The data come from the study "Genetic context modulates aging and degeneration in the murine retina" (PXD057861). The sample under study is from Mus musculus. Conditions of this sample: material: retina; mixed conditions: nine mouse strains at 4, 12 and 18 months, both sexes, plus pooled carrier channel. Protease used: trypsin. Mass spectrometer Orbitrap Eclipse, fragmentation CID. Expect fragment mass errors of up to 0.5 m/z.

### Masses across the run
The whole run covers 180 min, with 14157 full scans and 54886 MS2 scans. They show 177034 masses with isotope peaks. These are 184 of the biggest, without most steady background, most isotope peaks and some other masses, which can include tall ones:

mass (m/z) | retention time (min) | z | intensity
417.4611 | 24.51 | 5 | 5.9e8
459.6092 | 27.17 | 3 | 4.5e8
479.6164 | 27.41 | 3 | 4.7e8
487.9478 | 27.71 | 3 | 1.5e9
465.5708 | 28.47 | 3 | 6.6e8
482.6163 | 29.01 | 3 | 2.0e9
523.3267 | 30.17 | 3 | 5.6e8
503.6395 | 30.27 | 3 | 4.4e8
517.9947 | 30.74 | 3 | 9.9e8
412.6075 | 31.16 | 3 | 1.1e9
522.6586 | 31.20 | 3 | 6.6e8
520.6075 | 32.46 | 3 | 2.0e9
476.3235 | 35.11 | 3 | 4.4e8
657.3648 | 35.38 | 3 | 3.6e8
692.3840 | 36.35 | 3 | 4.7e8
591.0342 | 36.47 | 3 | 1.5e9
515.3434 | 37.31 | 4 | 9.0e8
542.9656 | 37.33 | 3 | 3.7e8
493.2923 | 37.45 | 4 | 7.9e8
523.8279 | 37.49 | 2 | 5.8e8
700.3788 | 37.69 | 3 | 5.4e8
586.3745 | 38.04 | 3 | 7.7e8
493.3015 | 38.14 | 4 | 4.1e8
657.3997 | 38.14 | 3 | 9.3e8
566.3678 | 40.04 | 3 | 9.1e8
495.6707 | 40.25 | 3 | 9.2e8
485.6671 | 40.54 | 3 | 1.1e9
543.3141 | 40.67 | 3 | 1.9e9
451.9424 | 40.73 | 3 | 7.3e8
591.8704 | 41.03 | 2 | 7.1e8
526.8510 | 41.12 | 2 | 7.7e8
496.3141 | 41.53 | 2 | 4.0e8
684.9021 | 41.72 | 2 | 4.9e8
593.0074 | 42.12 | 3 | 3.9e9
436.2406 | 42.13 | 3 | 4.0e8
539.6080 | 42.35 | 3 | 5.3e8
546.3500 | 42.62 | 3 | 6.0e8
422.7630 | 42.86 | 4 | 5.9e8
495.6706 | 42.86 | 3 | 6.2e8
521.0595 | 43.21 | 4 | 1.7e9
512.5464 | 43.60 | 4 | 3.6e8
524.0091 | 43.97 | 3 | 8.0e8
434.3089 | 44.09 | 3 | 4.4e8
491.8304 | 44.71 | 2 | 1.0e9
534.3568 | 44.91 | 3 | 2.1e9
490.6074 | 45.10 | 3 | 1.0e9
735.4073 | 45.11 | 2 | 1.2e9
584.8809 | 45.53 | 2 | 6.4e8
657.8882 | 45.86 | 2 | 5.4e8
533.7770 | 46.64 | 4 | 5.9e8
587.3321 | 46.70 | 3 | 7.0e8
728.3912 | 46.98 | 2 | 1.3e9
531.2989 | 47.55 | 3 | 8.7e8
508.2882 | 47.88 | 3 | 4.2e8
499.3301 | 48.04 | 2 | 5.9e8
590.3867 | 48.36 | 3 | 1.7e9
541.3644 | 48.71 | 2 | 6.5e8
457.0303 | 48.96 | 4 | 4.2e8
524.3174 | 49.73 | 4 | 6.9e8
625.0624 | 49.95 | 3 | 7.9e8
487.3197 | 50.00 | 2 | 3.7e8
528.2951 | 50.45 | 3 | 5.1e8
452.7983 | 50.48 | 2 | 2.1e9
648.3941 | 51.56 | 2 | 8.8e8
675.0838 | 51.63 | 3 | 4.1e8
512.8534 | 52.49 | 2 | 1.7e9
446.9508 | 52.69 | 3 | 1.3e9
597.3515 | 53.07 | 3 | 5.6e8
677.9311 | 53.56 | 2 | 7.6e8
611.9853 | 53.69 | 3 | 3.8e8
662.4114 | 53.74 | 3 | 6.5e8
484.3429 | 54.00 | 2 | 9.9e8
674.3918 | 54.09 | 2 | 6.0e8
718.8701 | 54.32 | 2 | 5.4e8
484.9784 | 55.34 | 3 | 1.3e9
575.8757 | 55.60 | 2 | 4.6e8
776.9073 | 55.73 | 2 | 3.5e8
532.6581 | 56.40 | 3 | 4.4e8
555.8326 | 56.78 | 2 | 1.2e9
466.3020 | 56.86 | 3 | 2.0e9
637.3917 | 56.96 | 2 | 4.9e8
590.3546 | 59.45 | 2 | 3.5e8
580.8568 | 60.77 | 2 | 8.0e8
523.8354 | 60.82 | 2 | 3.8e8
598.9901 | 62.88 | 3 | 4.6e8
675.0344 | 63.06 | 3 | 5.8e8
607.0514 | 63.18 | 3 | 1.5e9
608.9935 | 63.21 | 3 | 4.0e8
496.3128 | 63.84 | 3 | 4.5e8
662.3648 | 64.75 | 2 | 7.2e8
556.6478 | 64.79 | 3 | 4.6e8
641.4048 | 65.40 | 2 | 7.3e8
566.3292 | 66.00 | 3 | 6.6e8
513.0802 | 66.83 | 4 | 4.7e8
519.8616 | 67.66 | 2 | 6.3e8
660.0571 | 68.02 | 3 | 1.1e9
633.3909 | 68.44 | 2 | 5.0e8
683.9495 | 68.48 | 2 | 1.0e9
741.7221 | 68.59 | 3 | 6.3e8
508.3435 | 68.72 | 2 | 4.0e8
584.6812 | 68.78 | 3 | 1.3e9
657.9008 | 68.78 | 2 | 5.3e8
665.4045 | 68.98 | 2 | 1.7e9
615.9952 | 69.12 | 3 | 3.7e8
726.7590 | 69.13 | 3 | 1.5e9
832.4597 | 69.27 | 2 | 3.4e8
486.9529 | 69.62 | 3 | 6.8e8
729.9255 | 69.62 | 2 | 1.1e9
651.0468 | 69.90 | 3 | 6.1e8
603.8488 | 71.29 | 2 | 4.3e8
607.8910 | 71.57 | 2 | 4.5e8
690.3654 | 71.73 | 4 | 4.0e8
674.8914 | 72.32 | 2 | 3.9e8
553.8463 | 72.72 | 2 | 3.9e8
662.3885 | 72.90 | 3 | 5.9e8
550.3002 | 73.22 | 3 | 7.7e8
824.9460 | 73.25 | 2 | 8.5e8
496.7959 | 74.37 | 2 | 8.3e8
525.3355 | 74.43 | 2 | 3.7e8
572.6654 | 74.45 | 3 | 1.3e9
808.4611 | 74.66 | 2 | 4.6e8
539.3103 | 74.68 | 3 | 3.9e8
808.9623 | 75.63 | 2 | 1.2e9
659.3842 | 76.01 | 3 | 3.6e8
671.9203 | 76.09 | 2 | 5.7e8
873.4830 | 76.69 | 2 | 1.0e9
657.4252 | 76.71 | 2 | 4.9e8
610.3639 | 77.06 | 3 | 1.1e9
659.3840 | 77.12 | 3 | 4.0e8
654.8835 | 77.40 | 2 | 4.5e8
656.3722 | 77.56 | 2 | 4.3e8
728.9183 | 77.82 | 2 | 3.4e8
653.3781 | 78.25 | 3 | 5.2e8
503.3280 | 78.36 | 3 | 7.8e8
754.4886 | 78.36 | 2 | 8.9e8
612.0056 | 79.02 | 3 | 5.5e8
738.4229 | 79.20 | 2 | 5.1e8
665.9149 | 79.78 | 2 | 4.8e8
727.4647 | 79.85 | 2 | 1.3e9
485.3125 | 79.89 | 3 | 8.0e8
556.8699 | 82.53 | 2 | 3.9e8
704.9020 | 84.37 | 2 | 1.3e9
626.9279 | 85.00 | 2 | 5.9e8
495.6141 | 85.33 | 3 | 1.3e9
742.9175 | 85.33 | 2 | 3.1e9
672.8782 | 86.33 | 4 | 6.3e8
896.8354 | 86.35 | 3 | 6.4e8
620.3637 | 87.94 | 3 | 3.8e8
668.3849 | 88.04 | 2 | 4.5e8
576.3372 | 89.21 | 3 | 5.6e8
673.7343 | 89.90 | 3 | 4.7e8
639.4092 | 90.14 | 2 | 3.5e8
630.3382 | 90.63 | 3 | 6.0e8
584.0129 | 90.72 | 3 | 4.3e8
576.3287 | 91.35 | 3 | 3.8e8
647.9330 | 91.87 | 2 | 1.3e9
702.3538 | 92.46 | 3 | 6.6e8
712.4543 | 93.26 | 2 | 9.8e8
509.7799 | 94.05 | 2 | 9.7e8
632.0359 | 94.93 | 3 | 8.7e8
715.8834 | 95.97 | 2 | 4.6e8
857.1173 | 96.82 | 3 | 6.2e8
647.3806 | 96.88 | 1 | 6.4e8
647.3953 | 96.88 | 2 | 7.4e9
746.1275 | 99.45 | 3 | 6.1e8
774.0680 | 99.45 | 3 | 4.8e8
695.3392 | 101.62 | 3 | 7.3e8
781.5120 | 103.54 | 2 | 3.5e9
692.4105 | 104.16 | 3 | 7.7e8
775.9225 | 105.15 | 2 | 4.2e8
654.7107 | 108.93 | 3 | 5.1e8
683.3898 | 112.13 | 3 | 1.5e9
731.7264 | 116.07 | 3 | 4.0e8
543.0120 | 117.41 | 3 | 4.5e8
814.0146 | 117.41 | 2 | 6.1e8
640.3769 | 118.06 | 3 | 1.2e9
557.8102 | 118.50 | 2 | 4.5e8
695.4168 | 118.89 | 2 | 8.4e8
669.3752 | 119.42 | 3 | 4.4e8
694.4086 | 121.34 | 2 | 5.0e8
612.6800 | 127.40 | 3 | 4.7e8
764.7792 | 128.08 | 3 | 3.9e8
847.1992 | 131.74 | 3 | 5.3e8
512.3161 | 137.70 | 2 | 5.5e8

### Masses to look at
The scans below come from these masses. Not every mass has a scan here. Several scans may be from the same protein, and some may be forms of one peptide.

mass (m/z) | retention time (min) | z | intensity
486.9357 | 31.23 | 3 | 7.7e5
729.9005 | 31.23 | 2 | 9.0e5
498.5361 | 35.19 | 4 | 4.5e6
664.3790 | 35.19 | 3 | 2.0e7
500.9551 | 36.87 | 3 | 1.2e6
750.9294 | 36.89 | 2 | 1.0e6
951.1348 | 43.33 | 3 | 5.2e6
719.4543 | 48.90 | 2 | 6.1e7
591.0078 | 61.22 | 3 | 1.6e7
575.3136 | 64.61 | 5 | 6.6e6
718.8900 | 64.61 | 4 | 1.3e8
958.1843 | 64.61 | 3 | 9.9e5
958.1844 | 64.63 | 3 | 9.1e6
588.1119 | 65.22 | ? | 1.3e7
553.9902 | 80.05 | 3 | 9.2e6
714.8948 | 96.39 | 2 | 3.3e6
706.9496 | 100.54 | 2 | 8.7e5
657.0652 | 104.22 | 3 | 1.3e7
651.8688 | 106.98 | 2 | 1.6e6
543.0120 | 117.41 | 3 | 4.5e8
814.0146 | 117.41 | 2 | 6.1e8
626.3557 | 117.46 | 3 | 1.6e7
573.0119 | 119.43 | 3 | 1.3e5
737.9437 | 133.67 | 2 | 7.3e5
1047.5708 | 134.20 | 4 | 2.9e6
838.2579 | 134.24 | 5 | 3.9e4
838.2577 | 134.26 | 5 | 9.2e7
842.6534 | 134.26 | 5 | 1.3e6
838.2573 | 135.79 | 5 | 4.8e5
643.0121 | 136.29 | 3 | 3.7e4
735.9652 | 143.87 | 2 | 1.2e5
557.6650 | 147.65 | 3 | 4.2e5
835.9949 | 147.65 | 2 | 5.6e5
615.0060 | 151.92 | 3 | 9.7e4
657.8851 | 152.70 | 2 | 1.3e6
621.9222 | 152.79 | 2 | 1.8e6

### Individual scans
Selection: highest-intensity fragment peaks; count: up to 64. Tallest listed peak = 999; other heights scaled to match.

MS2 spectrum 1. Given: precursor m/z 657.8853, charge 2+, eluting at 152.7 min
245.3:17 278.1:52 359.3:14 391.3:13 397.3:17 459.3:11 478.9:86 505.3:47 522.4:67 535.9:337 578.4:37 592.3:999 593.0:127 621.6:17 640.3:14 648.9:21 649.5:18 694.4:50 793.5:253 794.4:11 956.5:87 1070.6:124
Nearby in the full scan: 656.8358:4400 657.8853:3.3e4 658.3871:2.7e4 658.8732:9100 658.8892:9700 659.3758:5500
Possible peptides:
#1 (tmtpro)-FEIVYNLL [very high]
From: NADH dehydrogenase [ubiquinone] iron-sulfur protein 3, mitochondrial (Ndufs3, Q9DCT2)
Annotated peaks: 245.3 (y2), 359.3 (y3), 522.4 (y4), 694.4 (b3), 793.5 (b4), 956.5 (b5), 1070.6 (b6), 505.3 (y4-NH3), 648.9 (precursor-H2O 2+), 794.4 (b4 isotope)

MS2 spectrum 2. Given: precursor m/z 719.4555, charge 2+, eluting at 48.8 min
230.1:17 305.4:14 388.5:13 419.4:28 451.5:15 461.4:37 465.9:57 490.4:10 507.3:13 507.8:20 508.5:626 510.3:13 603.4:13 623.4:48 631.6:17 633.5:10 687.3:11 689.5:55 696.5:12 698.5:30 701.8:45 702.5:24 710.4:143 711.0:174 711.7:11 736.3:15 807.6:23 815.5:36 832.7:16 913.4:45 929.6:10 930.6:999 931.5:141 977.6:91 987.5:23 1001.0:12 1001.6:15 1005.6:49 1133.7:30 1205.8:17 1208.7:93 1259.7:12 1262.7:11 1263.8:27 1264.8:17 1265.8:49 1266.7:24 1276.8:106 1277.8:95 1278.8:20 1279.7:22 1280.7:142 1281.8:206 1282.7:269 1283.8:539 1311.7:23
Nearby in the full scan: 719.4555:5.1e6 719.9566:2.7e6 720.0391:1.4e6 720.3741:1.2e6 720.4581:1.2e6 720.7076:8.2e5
Possible peptides:
#1 (tmtpro)-RGIALDGK(tmtpro) [moderate]
#2 (tmtpro)-RGLALDGK(tmtpro) [very low]
From: S-arrestin (Sag, P20443) (or a close relative)
Annotated peaks (best match): 508.5 (y2), 623.4 (y3), 807.6 (y5), 977.6 (y7), 461.4 (b1), 815.5 (b5), 930.6 (b6), 465.9 (b6 2+), 987.5 (b7), 913.4 (b6-NH3), 710.4 (precursor-H2O 2+), 931.5 (b6 isotope)

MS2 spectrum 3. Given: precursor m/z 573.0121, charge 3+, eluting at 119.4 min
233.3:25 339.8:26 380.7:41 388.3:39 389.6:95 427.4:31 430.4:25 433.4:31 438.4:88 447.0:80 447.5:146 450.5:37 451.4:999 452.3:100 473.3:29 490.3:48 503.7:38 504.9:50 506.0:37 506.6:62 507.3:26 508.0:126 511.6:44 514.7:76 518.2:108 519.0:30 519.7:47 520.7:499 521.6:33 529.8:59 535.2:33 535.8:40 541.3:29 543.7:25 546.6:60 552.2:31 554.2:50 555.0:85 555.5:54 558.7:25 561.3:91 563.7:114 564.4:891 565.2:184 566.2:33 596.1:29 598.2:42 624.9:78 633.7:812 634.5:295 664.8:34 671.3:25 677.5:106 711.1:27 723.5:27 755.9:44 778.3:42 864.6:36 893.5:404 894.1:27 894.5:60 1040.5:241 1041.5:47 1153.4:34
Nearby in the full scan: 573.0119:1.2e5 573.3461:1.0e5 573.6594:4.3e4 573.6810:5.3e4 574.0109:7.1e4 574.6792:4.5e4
Possible peptides:
#1 (tmtpro)-MQLTDFILK(tmtpro) [very high]
From: Large ribosomal subunit protein eL14 (Rpl14, Q9CR57)
Annotated peaks: 451.4 (y1), 564.4 (y2), 677.5 (y3), 778.3 (b4), 389.6 (b4 2+), 893.5 (b5), 447.5 (b5 2+), 633.7 (b8 2+), 438.4 (b5-H2O 2+), 624.9 (b8-H2O 2+), 520.7 (b6 2+ or y6 2+), 1040.5 (b6 or y6), 452.3 (y1 isotope), 565.2 (y2 isotope)

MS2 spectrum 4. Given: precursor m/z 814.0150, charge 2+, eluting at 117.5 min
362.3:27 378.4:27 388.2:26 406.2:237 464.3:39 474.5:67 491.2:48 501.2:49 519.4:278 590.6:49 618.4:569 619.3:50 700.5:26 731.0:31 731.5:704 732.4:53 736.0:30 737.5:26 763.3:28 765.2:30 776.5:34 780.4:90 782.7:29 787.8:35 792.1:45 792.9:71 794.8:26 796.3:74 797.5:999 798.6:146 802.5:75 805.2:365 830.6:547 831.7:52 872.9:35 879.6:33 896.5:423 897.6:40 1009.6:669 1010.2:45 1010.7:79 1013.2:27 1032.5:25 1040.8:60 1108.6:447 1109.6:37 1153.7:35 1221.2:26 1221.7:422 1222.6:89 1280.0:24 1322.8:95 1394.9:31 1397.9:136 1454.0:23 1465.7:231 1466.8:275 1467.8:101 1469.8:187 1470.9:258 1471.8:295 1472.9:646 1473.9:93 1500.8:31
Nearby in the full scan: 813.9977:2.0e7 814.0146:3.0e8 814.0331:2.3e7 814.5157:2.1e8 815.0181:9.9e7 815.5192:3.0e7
Possible peptides:
#1 (tmtpro)-TLVLVPLLANNR [very high]
From: S-arrestin (Sag, P20443)
Annotated peaks: 700.5 (y6), 797.5 (y7), 896.5 (y8), 1009.6 (y9), 1108.6 (y10), 1221.7 (y11), 406.2 (b1), 519.4 (b2), 618.4 (b3), 731.5 (b4), 830.6 (b5), 1040.8 (b7), 1153.7 (b8), 780.4 (y7-NH3), 879.6 (y8-NH3), 501.2 (b2-H2O), 378.4 (a1), 802.5 (a5), 805.2 (precursor-H2O 2+), 619.3 (b3 isotope), 732.4 (b4 isotope), 798.6 (y7 isotope), 831.7 (b5 isotope), 897.6 (y8 isotope), 1109.6 (y10 isotope), 1222.6 (y11 isotope)

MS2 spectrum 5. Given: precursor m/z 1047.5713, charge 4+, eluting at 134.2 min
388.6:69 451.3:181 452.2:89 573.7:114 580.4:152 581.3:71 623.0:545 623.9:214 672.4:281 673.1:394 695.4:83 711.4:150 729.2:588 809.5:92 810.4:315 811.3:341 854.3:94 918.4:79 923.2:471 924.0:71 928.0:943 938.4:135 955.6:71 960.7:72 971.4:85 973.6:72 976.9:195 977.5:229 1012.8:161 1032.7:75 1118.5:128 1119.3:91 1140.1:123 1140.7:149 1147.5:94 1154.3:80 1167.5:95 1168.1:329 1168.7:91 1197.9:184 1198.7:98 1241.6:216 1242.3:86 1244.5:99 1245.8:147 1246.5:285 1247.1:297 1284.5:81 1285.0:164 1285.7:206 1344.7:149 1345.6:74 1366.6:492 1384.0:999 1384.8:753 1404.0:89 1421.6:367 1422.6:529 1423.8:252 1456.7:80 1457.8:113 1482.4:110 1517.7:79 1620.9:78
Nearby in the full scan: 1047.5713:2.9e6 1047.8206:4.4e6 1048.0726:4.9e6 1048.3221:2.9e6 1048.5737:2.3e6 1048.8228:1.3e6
Possible peptides:
#1 (tmtpro)-VSVEQIANVVLYSSDYYVK(tmtpro)PVASEETQEK(tmtpro) [very high]
From: S-arrestin (Sag, P20443)
Annotated peaks: 451.3 (y1), 580.4 (y2), 809.5 (y4), 938.4 (y5), 1154.3 (y7), 1421.6 (y10), 711.4 (y10 2+), 928.0 (y11 2+), 1140.1 (y14 2+), 1197.9 (y15 2+), 1241.6 (y16 2+), 1285.0 (y17 2+), 1366.6 (y18 2+), 1422.6 (y19 2+), 960.7 (b6), 1244.5 (b9), 623.0 (b9 2+), 1456.7 (b11), 810.4 (b12 2+), 1118.5 (b17 2+), 1168.1 (b18 2+), 1384.0 (b19 2+), 1517.7 (b22 2+), 581.3 (y2 isotope)

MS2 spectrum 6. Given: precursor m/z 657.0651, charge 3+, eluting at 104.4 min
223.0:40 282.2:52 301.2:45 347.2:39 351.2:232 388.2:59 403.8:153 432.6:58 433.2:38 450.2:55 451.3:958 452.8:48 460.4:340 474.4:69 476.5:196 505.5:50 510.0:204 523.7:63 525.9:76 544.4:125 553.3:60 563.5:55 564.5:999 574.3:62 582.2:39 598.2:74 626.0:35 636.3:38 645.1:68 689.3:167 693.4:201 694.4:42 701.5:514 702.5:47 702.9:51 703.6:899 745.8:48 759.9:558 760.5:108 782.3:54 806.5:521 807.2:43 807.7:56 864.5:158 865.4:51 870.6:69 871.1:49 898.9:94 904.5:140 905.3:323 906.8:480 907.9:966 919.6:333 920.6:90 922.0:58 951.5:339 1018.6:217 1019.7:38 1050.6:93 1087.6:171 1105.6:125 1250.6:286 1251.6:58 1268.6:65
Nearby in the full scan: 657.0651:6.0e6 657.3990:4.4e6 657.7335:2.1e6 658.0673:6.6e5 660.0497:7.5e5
Possible peptides:
#1 (tmtpro)-TVMGILVSYHIK(tmtpro) [very high]
From: S-arrestin (Sag, P20443)
Annotated peaks: 451.3 (y1), 564.5 (y2), 701.5 (y3), 864.5 (y4), 951.5 (y5), 476.5 (y5 2+), 1050.6 (y6), 525.9 (y6 2+), 636.3 (b3), 693.4 (b4), 806.5 (b5), 403.8 (b5 2+), 919.6 (b6), 460.4 (b6 2+), 1018.6 (b7), 510.0 (b7 2+), 1105.6 (b8), 553.3 (b8 2+), 1268.6 (b9), 703.6 (b10 2+), 759.9 (b11 2+), 1087.6 (b8-H2O), 544.4 (b8-H2O 2+), 1250.6 (b9-H2O), 626.0 (b9-H2O 2+), 351.2 (y3 2+ or y6 3+), 702.5 (y3 isotope), 865.4 (y4 isotope), 920.6 (b6 isotope), 1019.7 (b7 isotope), 1251.6 (b9-H2O isotope)

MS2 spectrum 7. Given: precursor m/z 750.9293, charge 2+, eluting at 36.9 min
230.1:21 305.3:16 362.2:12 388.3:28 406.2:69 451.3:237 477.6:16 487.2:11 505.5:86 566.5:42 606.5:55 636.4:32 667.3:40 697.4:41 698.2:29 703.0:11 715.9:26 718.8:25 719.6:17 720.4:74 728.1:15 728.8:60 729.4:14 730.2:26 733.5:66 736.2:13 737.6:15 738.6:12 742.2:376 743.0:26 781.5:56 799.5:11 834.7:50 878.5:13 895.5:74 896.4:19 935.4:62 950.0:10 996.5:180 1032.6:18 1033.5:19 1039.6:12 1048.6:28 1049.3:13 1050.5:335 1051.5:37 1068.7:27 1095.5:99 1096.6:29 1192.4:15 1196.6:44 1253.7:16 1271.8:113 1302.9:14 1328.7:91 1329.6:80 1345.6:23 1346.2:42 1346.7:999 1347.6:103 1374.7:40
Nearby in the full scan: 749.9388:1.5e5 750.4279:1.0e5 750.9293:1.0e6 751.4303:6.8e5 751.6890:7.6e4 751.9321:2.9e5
Possible peptides:
#1 (tmtpro)-TVTNNTDK(tmtpro) [very high]
From: S-arrestin (Sag, P20443)
Annotated peaks: 451.3 (y1), 566.5 (y2), 667.3 (y3), 781.5 (y4), 895.5 (y5), 996.5 (y6), 1095.5 (y7), 406.2 (b1), 505.5 (b2), 606.5 (b3), 720.4 (b4), 834.7 (b5), 935.4 (b6), 1050.5 (b7), 742.2 (precursor-H2O 2+), 896.4 (y5 isotope), 1051.5 (b7 isotope), 1096.6 (y7 isotope)

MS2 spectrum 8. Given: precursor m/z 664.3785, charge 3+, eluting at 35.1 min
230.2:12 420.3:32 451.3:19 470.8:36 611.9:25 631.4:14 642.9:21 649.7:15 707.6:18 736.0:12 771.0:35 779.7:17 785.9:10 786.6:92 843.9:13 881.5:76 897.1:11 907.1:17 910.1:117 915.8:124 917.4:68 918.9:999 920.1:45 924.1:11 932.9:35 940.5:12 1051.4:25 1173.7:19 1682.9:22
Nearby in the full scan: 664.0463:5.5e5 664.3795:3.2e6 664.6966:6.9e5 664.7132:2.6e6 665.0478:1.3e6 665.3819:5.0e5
Possible peptides:
#1 (tmtpro)-DTGENTEGK(tmtpro)K(tmtpro) [high]
From: S-arrestin (Sag, P20443)
Annotated peaks: 451.3 (y1), 470.8 (y3 2+), 642.9 (y6 2+), 786.6 (y9 2+), 420.3 (b1), 1051.4 (b7), 771.0 (b9 2+)

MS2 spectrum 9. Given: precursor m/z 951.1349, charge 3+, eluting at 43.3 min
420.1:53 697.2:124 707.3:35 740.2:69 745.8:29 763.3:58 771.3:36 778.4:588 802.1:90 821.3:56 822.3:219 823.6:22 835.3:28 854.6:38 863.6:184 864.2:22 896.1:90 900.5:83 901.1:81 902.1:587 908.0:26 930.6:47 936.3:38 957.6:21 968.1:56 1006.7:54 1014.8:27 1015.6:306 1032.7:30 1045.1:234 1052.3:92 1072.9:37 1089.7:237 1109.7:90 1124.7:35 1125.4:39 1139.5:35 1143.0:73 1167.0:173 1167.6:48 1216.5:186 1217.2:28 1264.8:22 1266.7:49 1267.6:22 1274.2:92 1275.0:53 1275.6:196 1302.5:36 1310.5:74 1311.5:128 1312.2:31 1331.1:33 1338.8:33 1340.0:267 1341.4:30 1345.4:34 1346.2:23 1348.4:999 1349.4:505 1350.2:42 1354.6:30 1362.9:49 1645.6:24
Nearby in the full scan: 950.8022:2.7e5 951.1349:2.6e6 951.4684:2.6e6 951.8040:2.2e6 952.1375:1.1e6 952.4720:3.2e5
Against scan 8, this peptide measures about 860.27 Da heavier. Shared peaks include that scan's b1 and b9 2+. Shifted by that mass, divided by the ion's charge: that scan's y3 2+ to 900.5 (y11 2+ here), y6 2+ to 1072.9 (y14 2+ here), y9 2+ to 1216.5 (y17 2+ here).
Possible peptides:
#1 (tmtpro)-DTGEN(deam)TEGK(tmtpro)K(tmtpro)DEDAGQDE [high]
From: S-arrestin (Sag, P20443)
Annotated peaks: 763.3 (y7), 1310.5 (y9), 900.5 (y11 2+), 1015.6 (y13 2+), 1072.9 (y14 2+), 1216.5 (y17 2+), 420.1 (b1), 707.3 (b4), 822.3 (b5), 1052.3 (b7), 771.3 (b9 2+), 1045.1 (b11 2+), 697.2 (b11 3+), 1109.7 (b12 2+), 1167.0 (b13 2+), 778.4 (b13 3+), 802.1 (b14 3+), 902.1 (b17 3+)

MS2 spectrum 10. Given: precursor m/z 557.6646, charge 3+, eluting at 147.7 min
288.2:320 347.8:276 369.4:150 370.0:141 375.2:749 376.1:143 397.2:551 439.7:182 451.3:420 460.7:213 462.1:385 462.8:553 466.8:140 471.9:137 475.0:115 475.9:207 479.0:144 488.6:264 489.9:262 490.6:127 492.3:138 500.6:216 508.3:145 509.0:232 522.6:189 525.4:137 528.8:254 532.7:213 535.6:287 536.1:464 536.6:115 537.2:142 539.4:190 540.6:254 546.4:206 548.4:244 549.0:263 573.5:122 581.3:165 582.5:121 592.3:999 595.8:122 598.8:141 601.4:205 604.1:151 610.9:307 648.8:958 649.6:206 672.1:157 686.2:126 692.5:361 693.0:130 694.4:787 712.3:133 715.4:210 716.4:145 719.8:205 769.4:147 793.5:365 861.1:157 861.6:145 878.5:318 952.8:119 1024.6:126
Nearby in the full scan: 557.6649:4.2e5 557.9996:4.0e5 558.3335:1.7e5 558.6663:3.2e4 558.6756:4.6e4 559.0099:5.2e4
Relative to scan 1, the neutral mass is about 356.22 Da heavier. Shared peaks include scan 1's b3 and b4. Moved by the same mass: scan 1's y2 to 601.4 (y5 here), y3 to 715.4 (y6 here), y4 to 878.5 (y7 here).
Possible peptides:
#1 (tmtpro)-FEIVYNLLSLR [very high]
From: NADH dehydrogenase [ubiquinone] iron-sulfur protein 3, mitochondrial (Ndufs3, Q9DCT2)
Annotated peaks: 288.2 (y2), 375.2 (y3), 601.4 (y5), 715.4 (y6), 878.5 (y7), 439.7 (y7 2+), 581.3 (b2), 694.4 (b3), 793.5 (b4), 479.0 (b5 2+), 536.1 (b6 2+), 592.3 (b7 2+), 648.8 (b8 2+), 692.5 (b9 2+), 376.1 (y3 isotope)

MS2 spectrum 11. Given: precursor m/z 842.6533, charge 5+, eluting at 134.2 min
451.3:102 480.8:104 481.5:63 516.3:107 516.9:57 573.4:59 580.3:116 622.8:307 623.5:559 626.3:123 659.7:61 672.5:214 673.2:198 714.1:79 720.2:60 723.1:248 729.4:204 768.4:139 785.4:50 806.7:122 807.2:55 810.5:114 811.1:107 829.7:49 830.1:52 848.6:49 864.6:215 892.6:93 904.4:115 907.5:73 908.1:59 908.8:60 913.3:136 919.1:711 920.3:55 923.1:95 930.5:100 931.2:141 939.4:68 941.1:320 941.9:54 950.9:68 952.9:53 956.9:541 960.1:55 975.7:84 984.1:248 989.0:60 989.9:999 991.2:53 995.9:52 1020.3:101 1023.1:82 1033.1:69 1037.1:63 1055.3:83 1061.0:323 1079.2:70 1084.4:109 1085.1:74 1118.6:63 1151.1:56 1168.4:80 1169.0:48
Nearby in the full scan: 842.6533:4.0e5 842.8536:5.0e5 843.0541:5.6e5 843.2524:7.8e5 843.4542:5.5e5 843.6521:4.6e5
Possible peptides:
#1 (tmtpro)-VSVEQIANVVLYSSDYYVK(tmtpro)PVASEETQEK(tmtpro) with a sodium ion in place of a proton (+21.982 Da); the site is not settled [low]
From: S-arrestin (Sag, P20443), if the peptide is right
Annotated peaks: 451.3 (y1), 580.3 (y2), 1151.1 (y14 2+), 480.8 (y5 2+ or b6 2+)

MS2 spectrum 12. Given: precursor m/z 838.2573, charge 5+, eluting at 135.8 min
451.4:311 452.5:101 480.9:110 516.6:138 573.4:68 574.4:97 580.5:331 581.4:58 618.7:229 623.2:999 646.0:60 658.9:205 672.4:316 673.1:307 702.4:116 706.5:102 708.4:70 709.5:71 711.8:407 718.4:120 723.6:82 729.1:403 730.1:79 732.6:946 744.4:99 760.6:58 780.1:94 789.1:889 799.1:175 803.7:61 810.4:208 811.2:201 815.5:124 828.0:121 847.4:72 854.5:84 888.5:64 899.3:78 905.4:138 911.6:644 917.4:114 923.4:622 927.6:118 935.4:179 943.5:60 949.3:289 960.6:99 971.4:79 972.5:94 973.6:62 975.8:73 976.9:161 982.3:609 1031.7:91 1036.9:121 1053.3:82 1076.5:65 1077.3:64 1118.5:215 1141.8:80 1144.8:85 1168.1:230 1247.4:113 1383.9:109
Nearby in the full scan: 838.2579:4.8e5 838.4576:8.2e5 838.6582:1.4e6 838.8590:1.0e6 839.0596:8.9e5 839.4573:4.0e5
The same neutral mass as scan 5, in a different charge state, but 2 min later. Recurring here: scan 5's b6, b9 2+, b17 2+, b19 2+, y1, y2, y10 2+ and y11 2+.
Possible peptides:
#1 (tmtpro)-VSVEQIANVVLYSSDYYVK(tmtpro)PVASEETQEK(tmtpro) [very high]
From: S-arrestin (Sag, P20443)
Annotated peaks: 451.4 (y1), 580.5 (y2), 708.4 (y3), 711.8 (y10 2+), 927.6 (y11 2+), 760.6 (y14 3+), 799.1 (y15 3+), 828.0 (y16 3+), 911.6 (y18 3+), 982.3 (y20 3+), 1053.3 (y22 3+), 847.4 (b5), 960.6 (b6), 1031.7 (b7), 623.2 (b9 2+), 672.4 (b10 2+), 729.1 (b11 2+), 1036.9 (b16 2+), 1118.5 (b17 2+), 1383.9 (b19 2+), 943.5 (b6-NH3), 888.5 (b14-H2O 2+), 452.5 (y1 isotope), 581.4 (y2 isotope)

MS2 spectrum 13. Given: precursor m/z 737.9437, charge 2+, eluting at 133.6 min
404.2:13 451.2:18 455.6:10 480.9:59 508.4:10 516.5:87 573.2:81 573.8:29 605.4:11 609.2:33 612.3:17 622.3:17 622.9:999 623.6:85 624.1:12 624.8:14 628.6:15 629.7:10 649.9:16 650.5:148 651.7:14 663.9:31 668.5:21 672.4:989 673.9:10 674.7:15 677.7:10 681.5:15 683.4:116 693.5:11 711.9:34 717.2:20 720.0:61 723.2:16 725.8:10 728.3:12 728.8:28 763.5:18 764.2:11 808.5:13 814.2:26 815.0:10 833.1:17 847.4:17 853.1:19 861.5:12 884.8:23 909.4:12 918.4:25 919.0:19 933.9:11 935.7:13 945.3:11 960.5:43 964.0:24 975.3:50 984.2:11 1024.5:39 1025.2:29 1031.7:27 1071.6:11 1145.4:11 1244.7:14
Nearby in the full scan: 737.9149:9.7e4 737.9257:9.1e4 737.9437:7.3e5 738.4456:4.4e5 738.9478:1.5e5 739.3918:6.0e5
Possible peptides:
#1 (tmtpro)-VSVEQIANVVL [high]
From: S-arrestin (Sag, P20443)
Annotated peaks: 960.5 (b6), 1031.7 (b7), 728.8 (precursor-H2O 2+)

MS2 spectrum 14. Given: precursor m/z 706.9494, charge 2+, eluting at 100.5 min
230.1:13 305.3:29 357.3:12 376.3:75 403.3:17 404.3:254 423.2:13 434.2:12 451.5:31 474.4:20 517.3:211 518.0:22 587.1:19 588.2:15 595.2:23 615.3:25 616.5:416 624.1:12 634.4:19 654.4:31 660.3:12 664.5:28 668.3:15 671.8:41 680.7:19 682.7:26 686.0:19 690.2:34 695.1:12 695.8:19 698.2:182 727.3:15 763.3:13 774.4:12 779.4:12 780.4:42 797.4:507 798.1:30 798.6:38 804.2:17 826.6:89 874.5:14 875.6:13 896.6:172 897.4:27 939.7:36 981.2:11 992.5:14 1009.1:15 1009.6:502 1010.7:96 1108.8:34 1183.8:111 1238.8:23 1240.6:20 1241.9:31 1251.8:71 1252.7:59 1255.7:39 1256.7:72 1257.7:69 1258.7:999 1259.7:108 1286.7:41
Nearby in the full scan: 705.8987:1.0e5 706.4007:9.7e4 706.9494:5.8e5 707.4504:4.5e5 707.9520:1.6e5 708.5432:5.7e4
Against scan 4, the neutral mass is about 214.13 Da lighter. Shared peaks include scan 4's y7, y8 and y9. Moved by the same mass: that scan's b3 to 404.3 (b1 here), b4 to 517.3 (b2 here), b5 to 616.5 (b3 here), b7 to 826.6 (b5 here), b8 to 939.7 (b6 here).
Possible peptides:
#1 (tmtpro)-VLVPLLANNR [very high]
From: S-arrestin (Sag, P20443)
Annotated peaks: 403.3 (y3), 474.4 (y4), 797.4 (y7), 896.6 (y8), 1009.6 (y9), 404.3 (b1), 517.3 (b2), 616.5 (b3), 826.6 (b5), 939.7 (b6), 1010.7 (b7), 1238.8 (b9), 376.3 (a1), 698.2 (precursor-H2O 2+), 897.4 (y8 isotope)

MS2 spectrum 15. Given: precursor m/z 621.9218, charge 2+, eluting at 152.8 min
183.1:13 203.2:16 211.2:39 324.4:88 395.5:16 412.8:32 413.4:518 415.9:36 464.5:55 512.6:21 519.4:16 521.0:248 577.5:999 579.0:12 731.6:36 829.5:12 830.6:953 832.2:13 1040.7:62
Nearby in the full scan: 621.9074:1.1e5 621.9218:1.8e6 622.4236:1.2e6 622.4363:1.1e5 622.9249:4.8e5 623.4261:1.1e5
Against scan 4, the neutral mass is about 384.19 Da lighter. Recurring here: that scan's b2, b4, b5 and b7. Shifted by that mass: that scan's y7 to 413.4 (y4 here), y8 to 512.6 (y5 here).
Possible peptides:
#1 (tmtpro)-TLVLVPLLA [very high]
From: S-arrestin (Sag, P20443)
Annotated peaks: 203.2 (y2), 413.4 (y4), 512.6 (y5), 519.4 (b2), 731.6 (b4), 830.6 (b5), 1040.7 (b7)

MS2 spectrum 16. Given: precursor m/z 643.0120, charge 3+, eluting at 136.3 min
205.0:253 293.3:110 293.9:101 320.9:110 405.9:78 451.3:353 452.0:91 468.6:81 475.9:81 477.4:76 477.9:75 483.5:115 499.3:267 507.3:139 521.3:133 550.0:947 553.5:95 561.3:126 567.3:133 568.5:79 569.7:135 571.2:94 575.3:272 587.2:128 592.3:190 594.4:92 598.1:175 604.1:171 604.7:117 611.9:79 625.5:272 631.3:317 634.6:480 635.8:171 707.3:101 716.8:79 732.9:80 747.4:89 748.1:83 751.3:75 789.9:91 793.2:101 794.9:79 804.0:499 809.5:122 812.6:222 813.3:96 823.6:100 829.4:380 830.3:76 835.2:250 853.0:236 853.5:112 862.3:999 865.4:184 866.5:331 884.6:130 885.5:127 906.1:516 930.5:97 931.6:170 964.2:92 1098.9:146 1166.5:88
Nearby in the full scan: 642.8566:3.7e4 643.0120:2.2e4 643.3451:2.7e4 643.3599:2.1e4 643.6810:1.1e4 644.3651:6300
Possible peptides:
#1 (tmtpro)-TYADELTPIDSIVSV [high]
From: NADH dehydrogenase [ubiquinone] iron-sulfur protein 3, mitochondrial (Ndufs3, Q9DCT2)
Annotated peaks: 205.0 (y2), 829.4 (y8), 930.5 (y9), 884.6 (b5), 1098.9 (b7), 550.0 (b7 2+), 812.6 (b12 2+), 862.3 (b13 2+), 866.5 (b5-H2O), 853.0 (b13-H2O 2+), 830.3 (y8 isotope)

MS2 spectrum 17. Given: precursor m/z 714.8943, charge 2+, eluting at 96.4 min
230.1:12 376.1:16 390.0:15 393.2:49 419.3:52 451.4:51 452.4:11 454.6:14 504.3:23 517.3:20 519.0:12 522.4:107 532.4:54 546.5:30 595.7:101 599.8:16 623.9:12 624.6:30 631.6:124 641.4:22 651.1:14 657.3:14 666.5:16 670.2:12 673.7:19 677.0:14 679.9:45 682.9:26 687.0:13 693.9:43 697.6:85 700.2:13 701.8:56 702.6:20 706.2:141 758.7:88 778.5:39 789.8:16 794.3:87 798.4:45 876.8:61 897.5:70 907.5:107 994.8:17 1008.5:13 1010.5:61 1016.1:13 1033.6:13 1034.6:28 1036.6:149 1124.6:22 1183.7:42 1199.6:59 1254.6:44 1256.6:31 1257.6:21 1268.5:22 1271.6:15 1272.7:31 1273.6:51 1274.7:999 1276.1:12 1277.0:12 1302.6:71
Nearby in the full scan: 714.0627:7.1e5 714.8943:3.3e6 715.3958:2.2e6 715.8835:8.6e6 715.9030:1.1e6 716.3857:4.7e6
Possible peptides:
#1 (tmtpro)-NLVFEEFAR [very high]
From: S-arrestin (Sag, P20443)
Annotated peaks: 393.2 (y3), 522.4 (y4), 798.4 (y6), 897.5 (y7), 1010.5 (y8), 419.3 (b1), 532.4 (b2), 631.6 (b3), 778.5 (b4), 907.5 (b5), 1036.6 (b6), 1183.7 (b7), 1254.6 (b8), 706.2 (precursor-H2O 2+)

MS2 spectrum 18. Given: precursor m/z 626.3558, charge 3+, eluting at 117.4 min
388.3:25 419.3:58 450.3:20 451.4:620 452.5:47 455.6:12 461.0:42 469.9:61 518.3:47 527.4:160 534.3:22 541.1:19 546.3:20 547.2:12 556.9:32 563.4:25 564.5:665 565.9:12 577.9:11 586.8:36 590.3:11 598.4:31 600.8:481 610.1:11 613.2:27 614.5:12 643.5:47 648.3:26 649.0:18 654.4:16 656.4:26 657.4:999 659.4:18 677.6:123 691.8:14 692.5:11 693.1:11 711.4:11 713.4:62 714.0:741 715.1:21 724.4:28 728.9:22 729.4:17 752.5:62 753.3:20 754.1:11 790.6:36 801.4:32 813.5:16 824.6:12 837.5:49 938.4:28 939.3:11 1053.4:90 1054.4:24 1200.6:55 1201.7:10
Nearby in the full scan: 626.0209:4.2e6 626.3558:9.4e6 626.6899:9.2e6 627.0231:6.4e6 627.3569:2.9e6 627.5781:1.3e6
Against scan 3, the neutral mass is about 160.03 Da heavier. Shared peaks include scan 3's y1, y2 and y3. Moved by the same mass, divided by the ion's charge: scan 3's b4 to 938.4 (b5 here), b4 2+ to 469.9 (b5 2+ here), b5 to 1053.4 (b6 here), b5 2+ to 527.4 (b6 2+ here), b8 2+ to 714.0 (b9 2+ here).
Possible peptides:
#1 (tmtpro)-C(cam)MQLTDFILK(tmtpro) [very high]
From: Large ribosomal subunit protein eL14 (Rpl14, Q9CR57)
Annotated peaks: 451.4 (y1), 564.5 (y2), 677.6 (y3), 724.4 (b3), 837.5 (b4), 938.4 (b5), 469.9 (b5 2+), 1053.4 (b6), 527.4 (b6 2+), 1200.6 (b7), 600.8 (b7 2+), 657.4 (b8 2+), 714.0 (b9 2+), 518.3 (b6-H2O 2+), 648.3 (b8-H2O 2+), 452.5 (y1 isotope), 939.3 (b5 isotope), 1054.4 (b6 isotope), 1201.7 (b7 isotope)

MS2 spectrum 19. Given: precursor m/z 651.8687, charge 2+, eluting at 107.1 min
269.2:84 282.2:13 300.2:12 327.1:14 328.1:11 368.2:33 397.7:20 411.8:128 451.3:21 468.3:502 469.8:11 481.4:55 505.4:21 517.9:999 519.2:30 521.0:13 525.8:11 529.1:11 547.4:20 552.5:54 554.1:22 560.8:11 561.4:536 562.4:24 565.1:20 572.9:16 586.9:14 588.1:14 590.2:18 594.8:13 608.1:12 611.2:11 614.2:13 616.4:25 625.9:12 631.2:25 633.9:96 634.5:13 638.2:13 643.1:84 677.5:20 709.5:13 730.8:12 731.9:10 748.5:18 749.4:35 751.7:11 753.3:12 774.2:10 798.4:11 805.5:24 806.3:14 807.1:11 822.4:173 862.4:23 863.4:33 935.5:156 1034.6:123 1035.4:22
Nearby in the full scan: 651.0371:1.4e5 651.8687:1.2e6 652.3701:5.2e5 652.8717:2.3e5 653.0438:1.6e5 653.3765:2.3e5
Possible peptides:
#1 (tmtpro)-TVM(ox)GILVSY [very high]
From: S-arrestin (Sag, P20443)
Annotated peaks: 269.2 (y2), 368.2 (y3), 481.4 (y4), 505.4 (b2), 822.4 (b5), 935.5 (b6), 1034.6 (b7), 643.1 (precursor-H2O 2+)

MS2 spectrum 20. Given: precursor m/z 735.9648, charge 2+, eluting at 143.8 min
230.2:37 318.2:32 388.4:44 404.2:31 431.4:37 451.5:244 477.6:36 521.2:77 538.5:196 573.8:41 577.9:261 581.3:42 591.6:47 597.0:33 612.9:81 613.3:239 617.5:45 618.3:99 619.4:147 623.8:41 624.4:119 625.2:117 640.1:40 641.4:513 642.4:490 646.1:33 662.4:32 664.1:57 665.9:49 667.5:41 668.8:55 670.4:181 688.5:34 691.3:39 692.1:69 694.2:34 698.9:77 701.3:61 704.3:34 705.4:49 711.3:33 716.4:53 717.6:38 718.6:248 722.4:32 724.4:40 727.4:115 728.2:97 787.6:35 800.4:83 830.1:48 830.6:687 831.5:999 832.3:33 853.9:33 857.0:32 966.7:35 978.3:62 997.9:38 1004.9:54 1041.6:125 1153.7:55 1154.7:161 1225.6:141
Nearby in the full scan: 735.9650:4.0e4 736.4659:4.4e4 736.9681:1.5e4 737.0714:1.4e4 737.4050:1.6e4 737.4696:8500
Compared with scan 4, the neutral mass is about 156.10 Da lighter. Shared peaks include scan 4's b3, b5 and b8. Shifted by that mass: that scan's y7 to 641.4 (y6 here).
Possible peptides:
#1 (tmtpro)-TLVLVPLLANN [low]
From: S-arrestin (Sag, P20443), if the peptide is right
Annotated peaks: 318.2 (y3), 431.4 (y4), 641.4 (y6), 618.3 (b3), 830.6 (b5), 1153.7 (b8), 624.4 (y6-NH3), 722.4 (y7-H2O)

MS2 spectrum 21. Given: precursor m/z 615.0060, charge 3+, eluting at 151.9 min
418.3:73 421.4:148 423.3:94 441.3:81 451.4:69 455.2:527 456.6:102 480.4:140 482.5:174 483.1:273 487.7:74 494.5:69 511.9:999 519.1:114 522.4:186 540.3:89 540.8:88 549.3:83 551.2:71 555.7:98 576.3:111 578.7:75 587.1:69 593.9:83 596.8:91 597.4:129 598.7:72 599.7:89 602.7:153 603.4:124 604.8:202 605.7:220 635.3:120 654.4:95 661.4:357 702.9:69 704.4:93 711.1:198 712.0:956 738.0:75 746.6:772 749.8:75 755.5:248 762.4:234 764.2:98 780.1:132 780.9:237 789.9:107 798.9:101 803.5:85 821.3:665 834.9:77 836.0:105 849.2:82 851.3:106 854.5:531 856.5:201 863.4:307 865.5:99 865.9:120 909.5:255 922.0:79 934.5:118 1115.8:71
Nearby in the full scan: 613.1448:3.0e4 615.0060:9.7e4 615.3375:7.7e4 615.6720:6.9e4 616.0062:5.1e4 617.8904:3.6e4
Possible peptides:
#1 (tmtpro)-LTVSGFLGELTSSEV [very high]
From: S-arrestin (Sag, P20443)
Annotated peaks: 522.4 (y5), 635.3 (y6), 821.3 (y8), 934.5 (y9), 418.3 (b1), 762.4 (b5), 909.5 (b6), 455.2 (b6 2+), 511.9 (b7 2+), 540.3 (b8 2+), 604.8 (b9 2+), 661.4 (b10 2+), 712.0 (b11 2+), 755.5 (b12 2+), 798.9 (b13 2+), 863.4 (b14 2+), 702.9 (b11-H2O 2+), 746.6 (b12-H2O 2+), 789.9 (b13-H2O 2+), 854.5 (b14-H2O 2+)

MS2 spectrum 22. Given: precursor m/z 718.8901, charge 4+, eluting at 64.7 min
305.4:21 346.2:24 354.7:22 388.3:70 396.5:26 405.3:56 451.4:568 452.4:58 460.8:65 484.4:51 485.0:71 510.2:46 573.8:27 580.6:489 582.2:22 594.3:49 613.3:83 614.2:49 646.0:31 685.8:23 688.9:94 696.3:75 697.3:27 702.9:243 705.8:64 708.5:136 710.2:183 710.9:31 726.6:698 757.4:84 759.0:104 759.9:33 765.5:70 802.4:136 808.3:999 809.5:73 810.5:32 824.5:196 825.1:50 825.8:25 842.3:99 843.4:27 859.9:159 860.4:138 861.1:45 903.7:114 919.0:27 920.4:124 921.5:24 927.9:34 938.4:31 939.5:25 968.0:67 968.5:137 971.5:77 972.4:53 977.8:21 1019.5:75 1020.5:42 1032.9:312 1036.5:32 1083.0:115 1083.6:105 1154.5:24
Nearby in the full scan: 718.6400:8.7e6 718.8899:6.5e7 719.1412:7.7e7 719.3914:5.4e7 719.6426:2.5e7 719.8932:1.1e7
Against scan 12, the neutral mass is about 1314.72 Da lighter. Recurring here: scan 12's y1, y2 and y3. Shifted by that mass, divided by the ion's charge: that scan's b19 2+ to 726.6 (b7 2+ here).
Possible peptides:
#1 (tmtpro)-SSDYYVK(tmtpro)PVASEETQEK(tmtpro) [very high]
From: S-arrestin (Sag, P20443)
Annotated peaks: 451.4 (y1), 580.6 (y2), 708.5 (y3), 354.7 (y3 2+), 613.3 (y8 2+), 594.3 (b3), 757.4 (b4), 920.4 (b5), 1019.5 (b6), 726.6 (b7 2+), 824.5 (b9 2+), 859.9 (b10 2+), 903.7 (b11 2+), 1032.9 (b13 2+), 1083.0 (b14 2+), 452.4 (y1 isotope), 921.5 (b5 isotope), 1020.5 (b6 isotope)

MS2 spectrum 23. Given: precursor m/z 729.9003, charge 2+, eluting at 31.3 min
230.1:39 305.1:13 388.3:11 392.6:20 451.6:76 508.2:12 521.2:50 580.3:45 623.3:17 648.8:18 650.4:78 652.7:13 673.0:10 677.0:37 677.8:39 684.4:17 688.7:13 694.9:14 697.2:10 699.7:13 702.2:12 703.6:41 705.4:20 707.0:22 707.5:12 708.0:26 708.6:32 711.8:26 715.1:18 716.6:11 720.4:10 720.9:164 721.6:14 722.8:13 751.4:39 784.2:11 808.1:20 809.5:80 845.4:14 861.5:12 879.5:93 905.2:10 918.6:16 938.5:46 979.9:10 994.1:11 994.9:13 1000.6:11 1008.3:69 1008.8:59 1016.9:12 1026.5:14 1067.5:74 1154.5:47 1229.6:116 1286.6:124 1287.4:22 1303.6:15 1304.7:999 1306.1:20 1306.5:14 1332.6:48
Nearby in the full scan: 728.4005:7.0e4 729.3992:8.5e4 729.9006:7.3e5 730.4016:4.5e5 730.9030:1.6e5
Compared with scan 22, this peptide measures about 1413.75 Da lighter. Shared peaks include scan 22's y1, y2 and y3.
Possible peptides:
#1 (tmtpro)-SEETQEK(tmtpro) [very high]
From: S-arrestin (Sag, P20443)
Annotated peaks: 451.6 (y1), 580.3 (y2), 708.6 (y3), 809.5 (y4), 938.5 (y5), 1067.5 (y6), 521.2 (b2), 650.4 (b3), 751.4 (b4), 879.5 (b5), 1008.3 (b6), 720.9 (precursor-H2O 2+)

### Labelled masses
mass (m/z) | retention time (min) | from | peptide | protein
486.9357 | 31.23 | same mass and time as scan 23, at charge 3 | (tmtpro)-SEETQEK(tmtpro) | Sag
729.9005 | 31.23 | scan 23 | (tmtpro)-SEETQEK(tmtpro) | Sag
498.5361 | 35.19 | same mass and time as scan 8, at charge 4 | (tmtpro)-DTGENTEGK(tmtpro)K(tmtpro) | Sag
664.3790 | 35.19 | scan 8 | (tmtpro)-DTGENTEGK(tmtpro)K(tmtpro) | Sag
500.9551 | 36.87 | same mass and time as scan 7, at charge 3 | (tmtpro)-TVTNNTDK(tmtpro) | Sag
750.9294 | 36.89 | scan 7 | (tmtpro)-TVTNNTDK(tmtpro) | Sag
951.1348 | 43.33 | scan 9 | (tmtpro)-DTGEN(deam)TEGK(tmtpro)K(tmtpro)DEDAGQDE | Sag
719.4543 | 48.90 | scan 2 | (tmtpro)-RGIALDGK(tmtpro) (I or L uncertain) | Sag (or a close relative)
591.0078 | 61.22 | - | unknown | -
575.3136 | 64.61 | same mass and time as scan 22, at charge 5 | (tmtpro)-SSDYYVK(tmtpro)PVASEETQEK(tmtpro) | Sag
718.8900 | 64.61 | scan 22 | (tmtpro)-SSDYYVK(tmtpro)PVASEETQEK(tmtpro) | Sag
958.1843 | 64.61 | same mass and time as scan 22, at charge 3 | (tmtpro)-SSDYYVK(tmtpro)PVASEETQEK(tmtpro) | Sag
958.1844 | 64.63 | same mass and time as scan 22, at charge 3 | (tmtpro)-SSDYYVK(tmtpro)PVASEETQEK(tmtpro) | Sag
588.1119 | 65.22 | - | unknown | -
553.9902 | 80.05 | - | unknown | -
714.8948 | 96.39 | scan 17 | (tmtpro)-NLVFEEFAR | Sag
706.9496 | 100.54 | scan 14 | (tmtpro)-VLVPLLANNR | Sag
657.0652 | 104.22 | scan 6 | (tmtpro)-TVMGILVSYHIK(tmtpro) | Sag
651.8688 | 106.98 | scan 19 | (tmtpro)-TVM(ox)GILVSY | Sag
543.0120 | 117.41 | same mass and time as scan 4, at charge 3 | (tmtpro)-TLVLVPLLANNR | Sag
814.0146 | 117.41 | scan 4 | (tmtpro)-TLVLVPLLANNR | Sag
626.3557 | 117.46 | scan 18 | (tmtpro)-C(cam)MQLTDFILK(tmtpro) | Rpl14
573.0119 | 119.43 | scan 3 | (tmtpro)-MQLTDFILK(tmtpro) | Rpl14
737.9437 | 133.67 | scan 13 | (tmtpro)-VSVEQIANVVL | Sag
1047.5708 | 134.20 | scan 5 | (tmtpro)-VSVEQIANVVLYSSDYYVK(tmtpro)PVASEETQEK(tmtpro) | Sag
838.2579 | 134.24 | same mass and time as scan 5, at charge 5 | (tmtpro)-VSVEQIANVVLYSSDYYVK(tmtpro)PVASEETQEK(tmtpro) | Sag
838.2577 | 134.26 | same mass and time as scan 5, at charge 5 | (tmtpro)-VSVEQIANVVLYSSDYYVK(tmtpro)PVASEETQEK(tmtpro) | Sag
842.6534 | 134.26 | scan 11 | (tmtpro)-VSVEQIANVVLYSSDYYVK(tmtpro)PVASEETQEK(tmtpro) with a sodium ion in place of a proton (+21.982 Da) (unlocalised) (only a guess) | Sag, if the peptide is right
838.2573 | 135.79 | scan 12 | (tmtpro)-VSVEQIANVVLYSSDYYVK(tmtpro)PVASEETQEK(tmtpro) | Sag
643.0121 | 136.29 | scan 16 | (tmtpro)-TYADELTPIDSIVSV | Ndufs3
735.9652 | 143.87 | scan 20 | (tmtpro)-TLVLVPLLANN (uncertain) | Sag, if the peptide is right
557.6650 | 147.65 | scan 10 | (tmtpro)-FEIVYNLLSLR | Ndufs3
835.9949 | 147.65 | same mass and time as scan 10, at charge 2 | (tmtpro)-FEIVYNLLSLR | Ndufs3
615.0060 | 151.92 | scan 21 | (tmtpro)-LTVSGFLGELTSSEV | Sag
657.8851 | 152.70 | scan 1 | (tmtpro)-FEIVYNLL | Ndufs3
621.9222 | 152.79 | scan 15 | (tmtpro)-TLVLVPLLA | Sag

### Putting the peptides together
- Scans 1, 10 and 16: 3 peptides of NADH dehydrogenase [ubiquinone] iron-sulfur protein 3, mitochondrial (Ndufs3, Q9DCT2). These scans cover residues 125-135 and 144-158 of its 263 residues.
- Scans 2, 4, 5, 6, 7, 8, 9, 12, 13, 14, 15, 17, 19, 21, 22 and 23: 15 peptides of S-arrestin (Sag, P20443). These scans cover residues 226-233, 240-268, 278-289, 292-299, 320-331, 334-348, 373-381 and 386-403 of its 403 residues. 1 of the peptides could also come from a close relative. Scans 11 and 20 may belong here too.
- Scans 3 and 18: 2 peptides of Large ribosomal subunit protein eL14 (Rpl14, Q9CR57). These scans cover residues 54-63 of its 217 residues.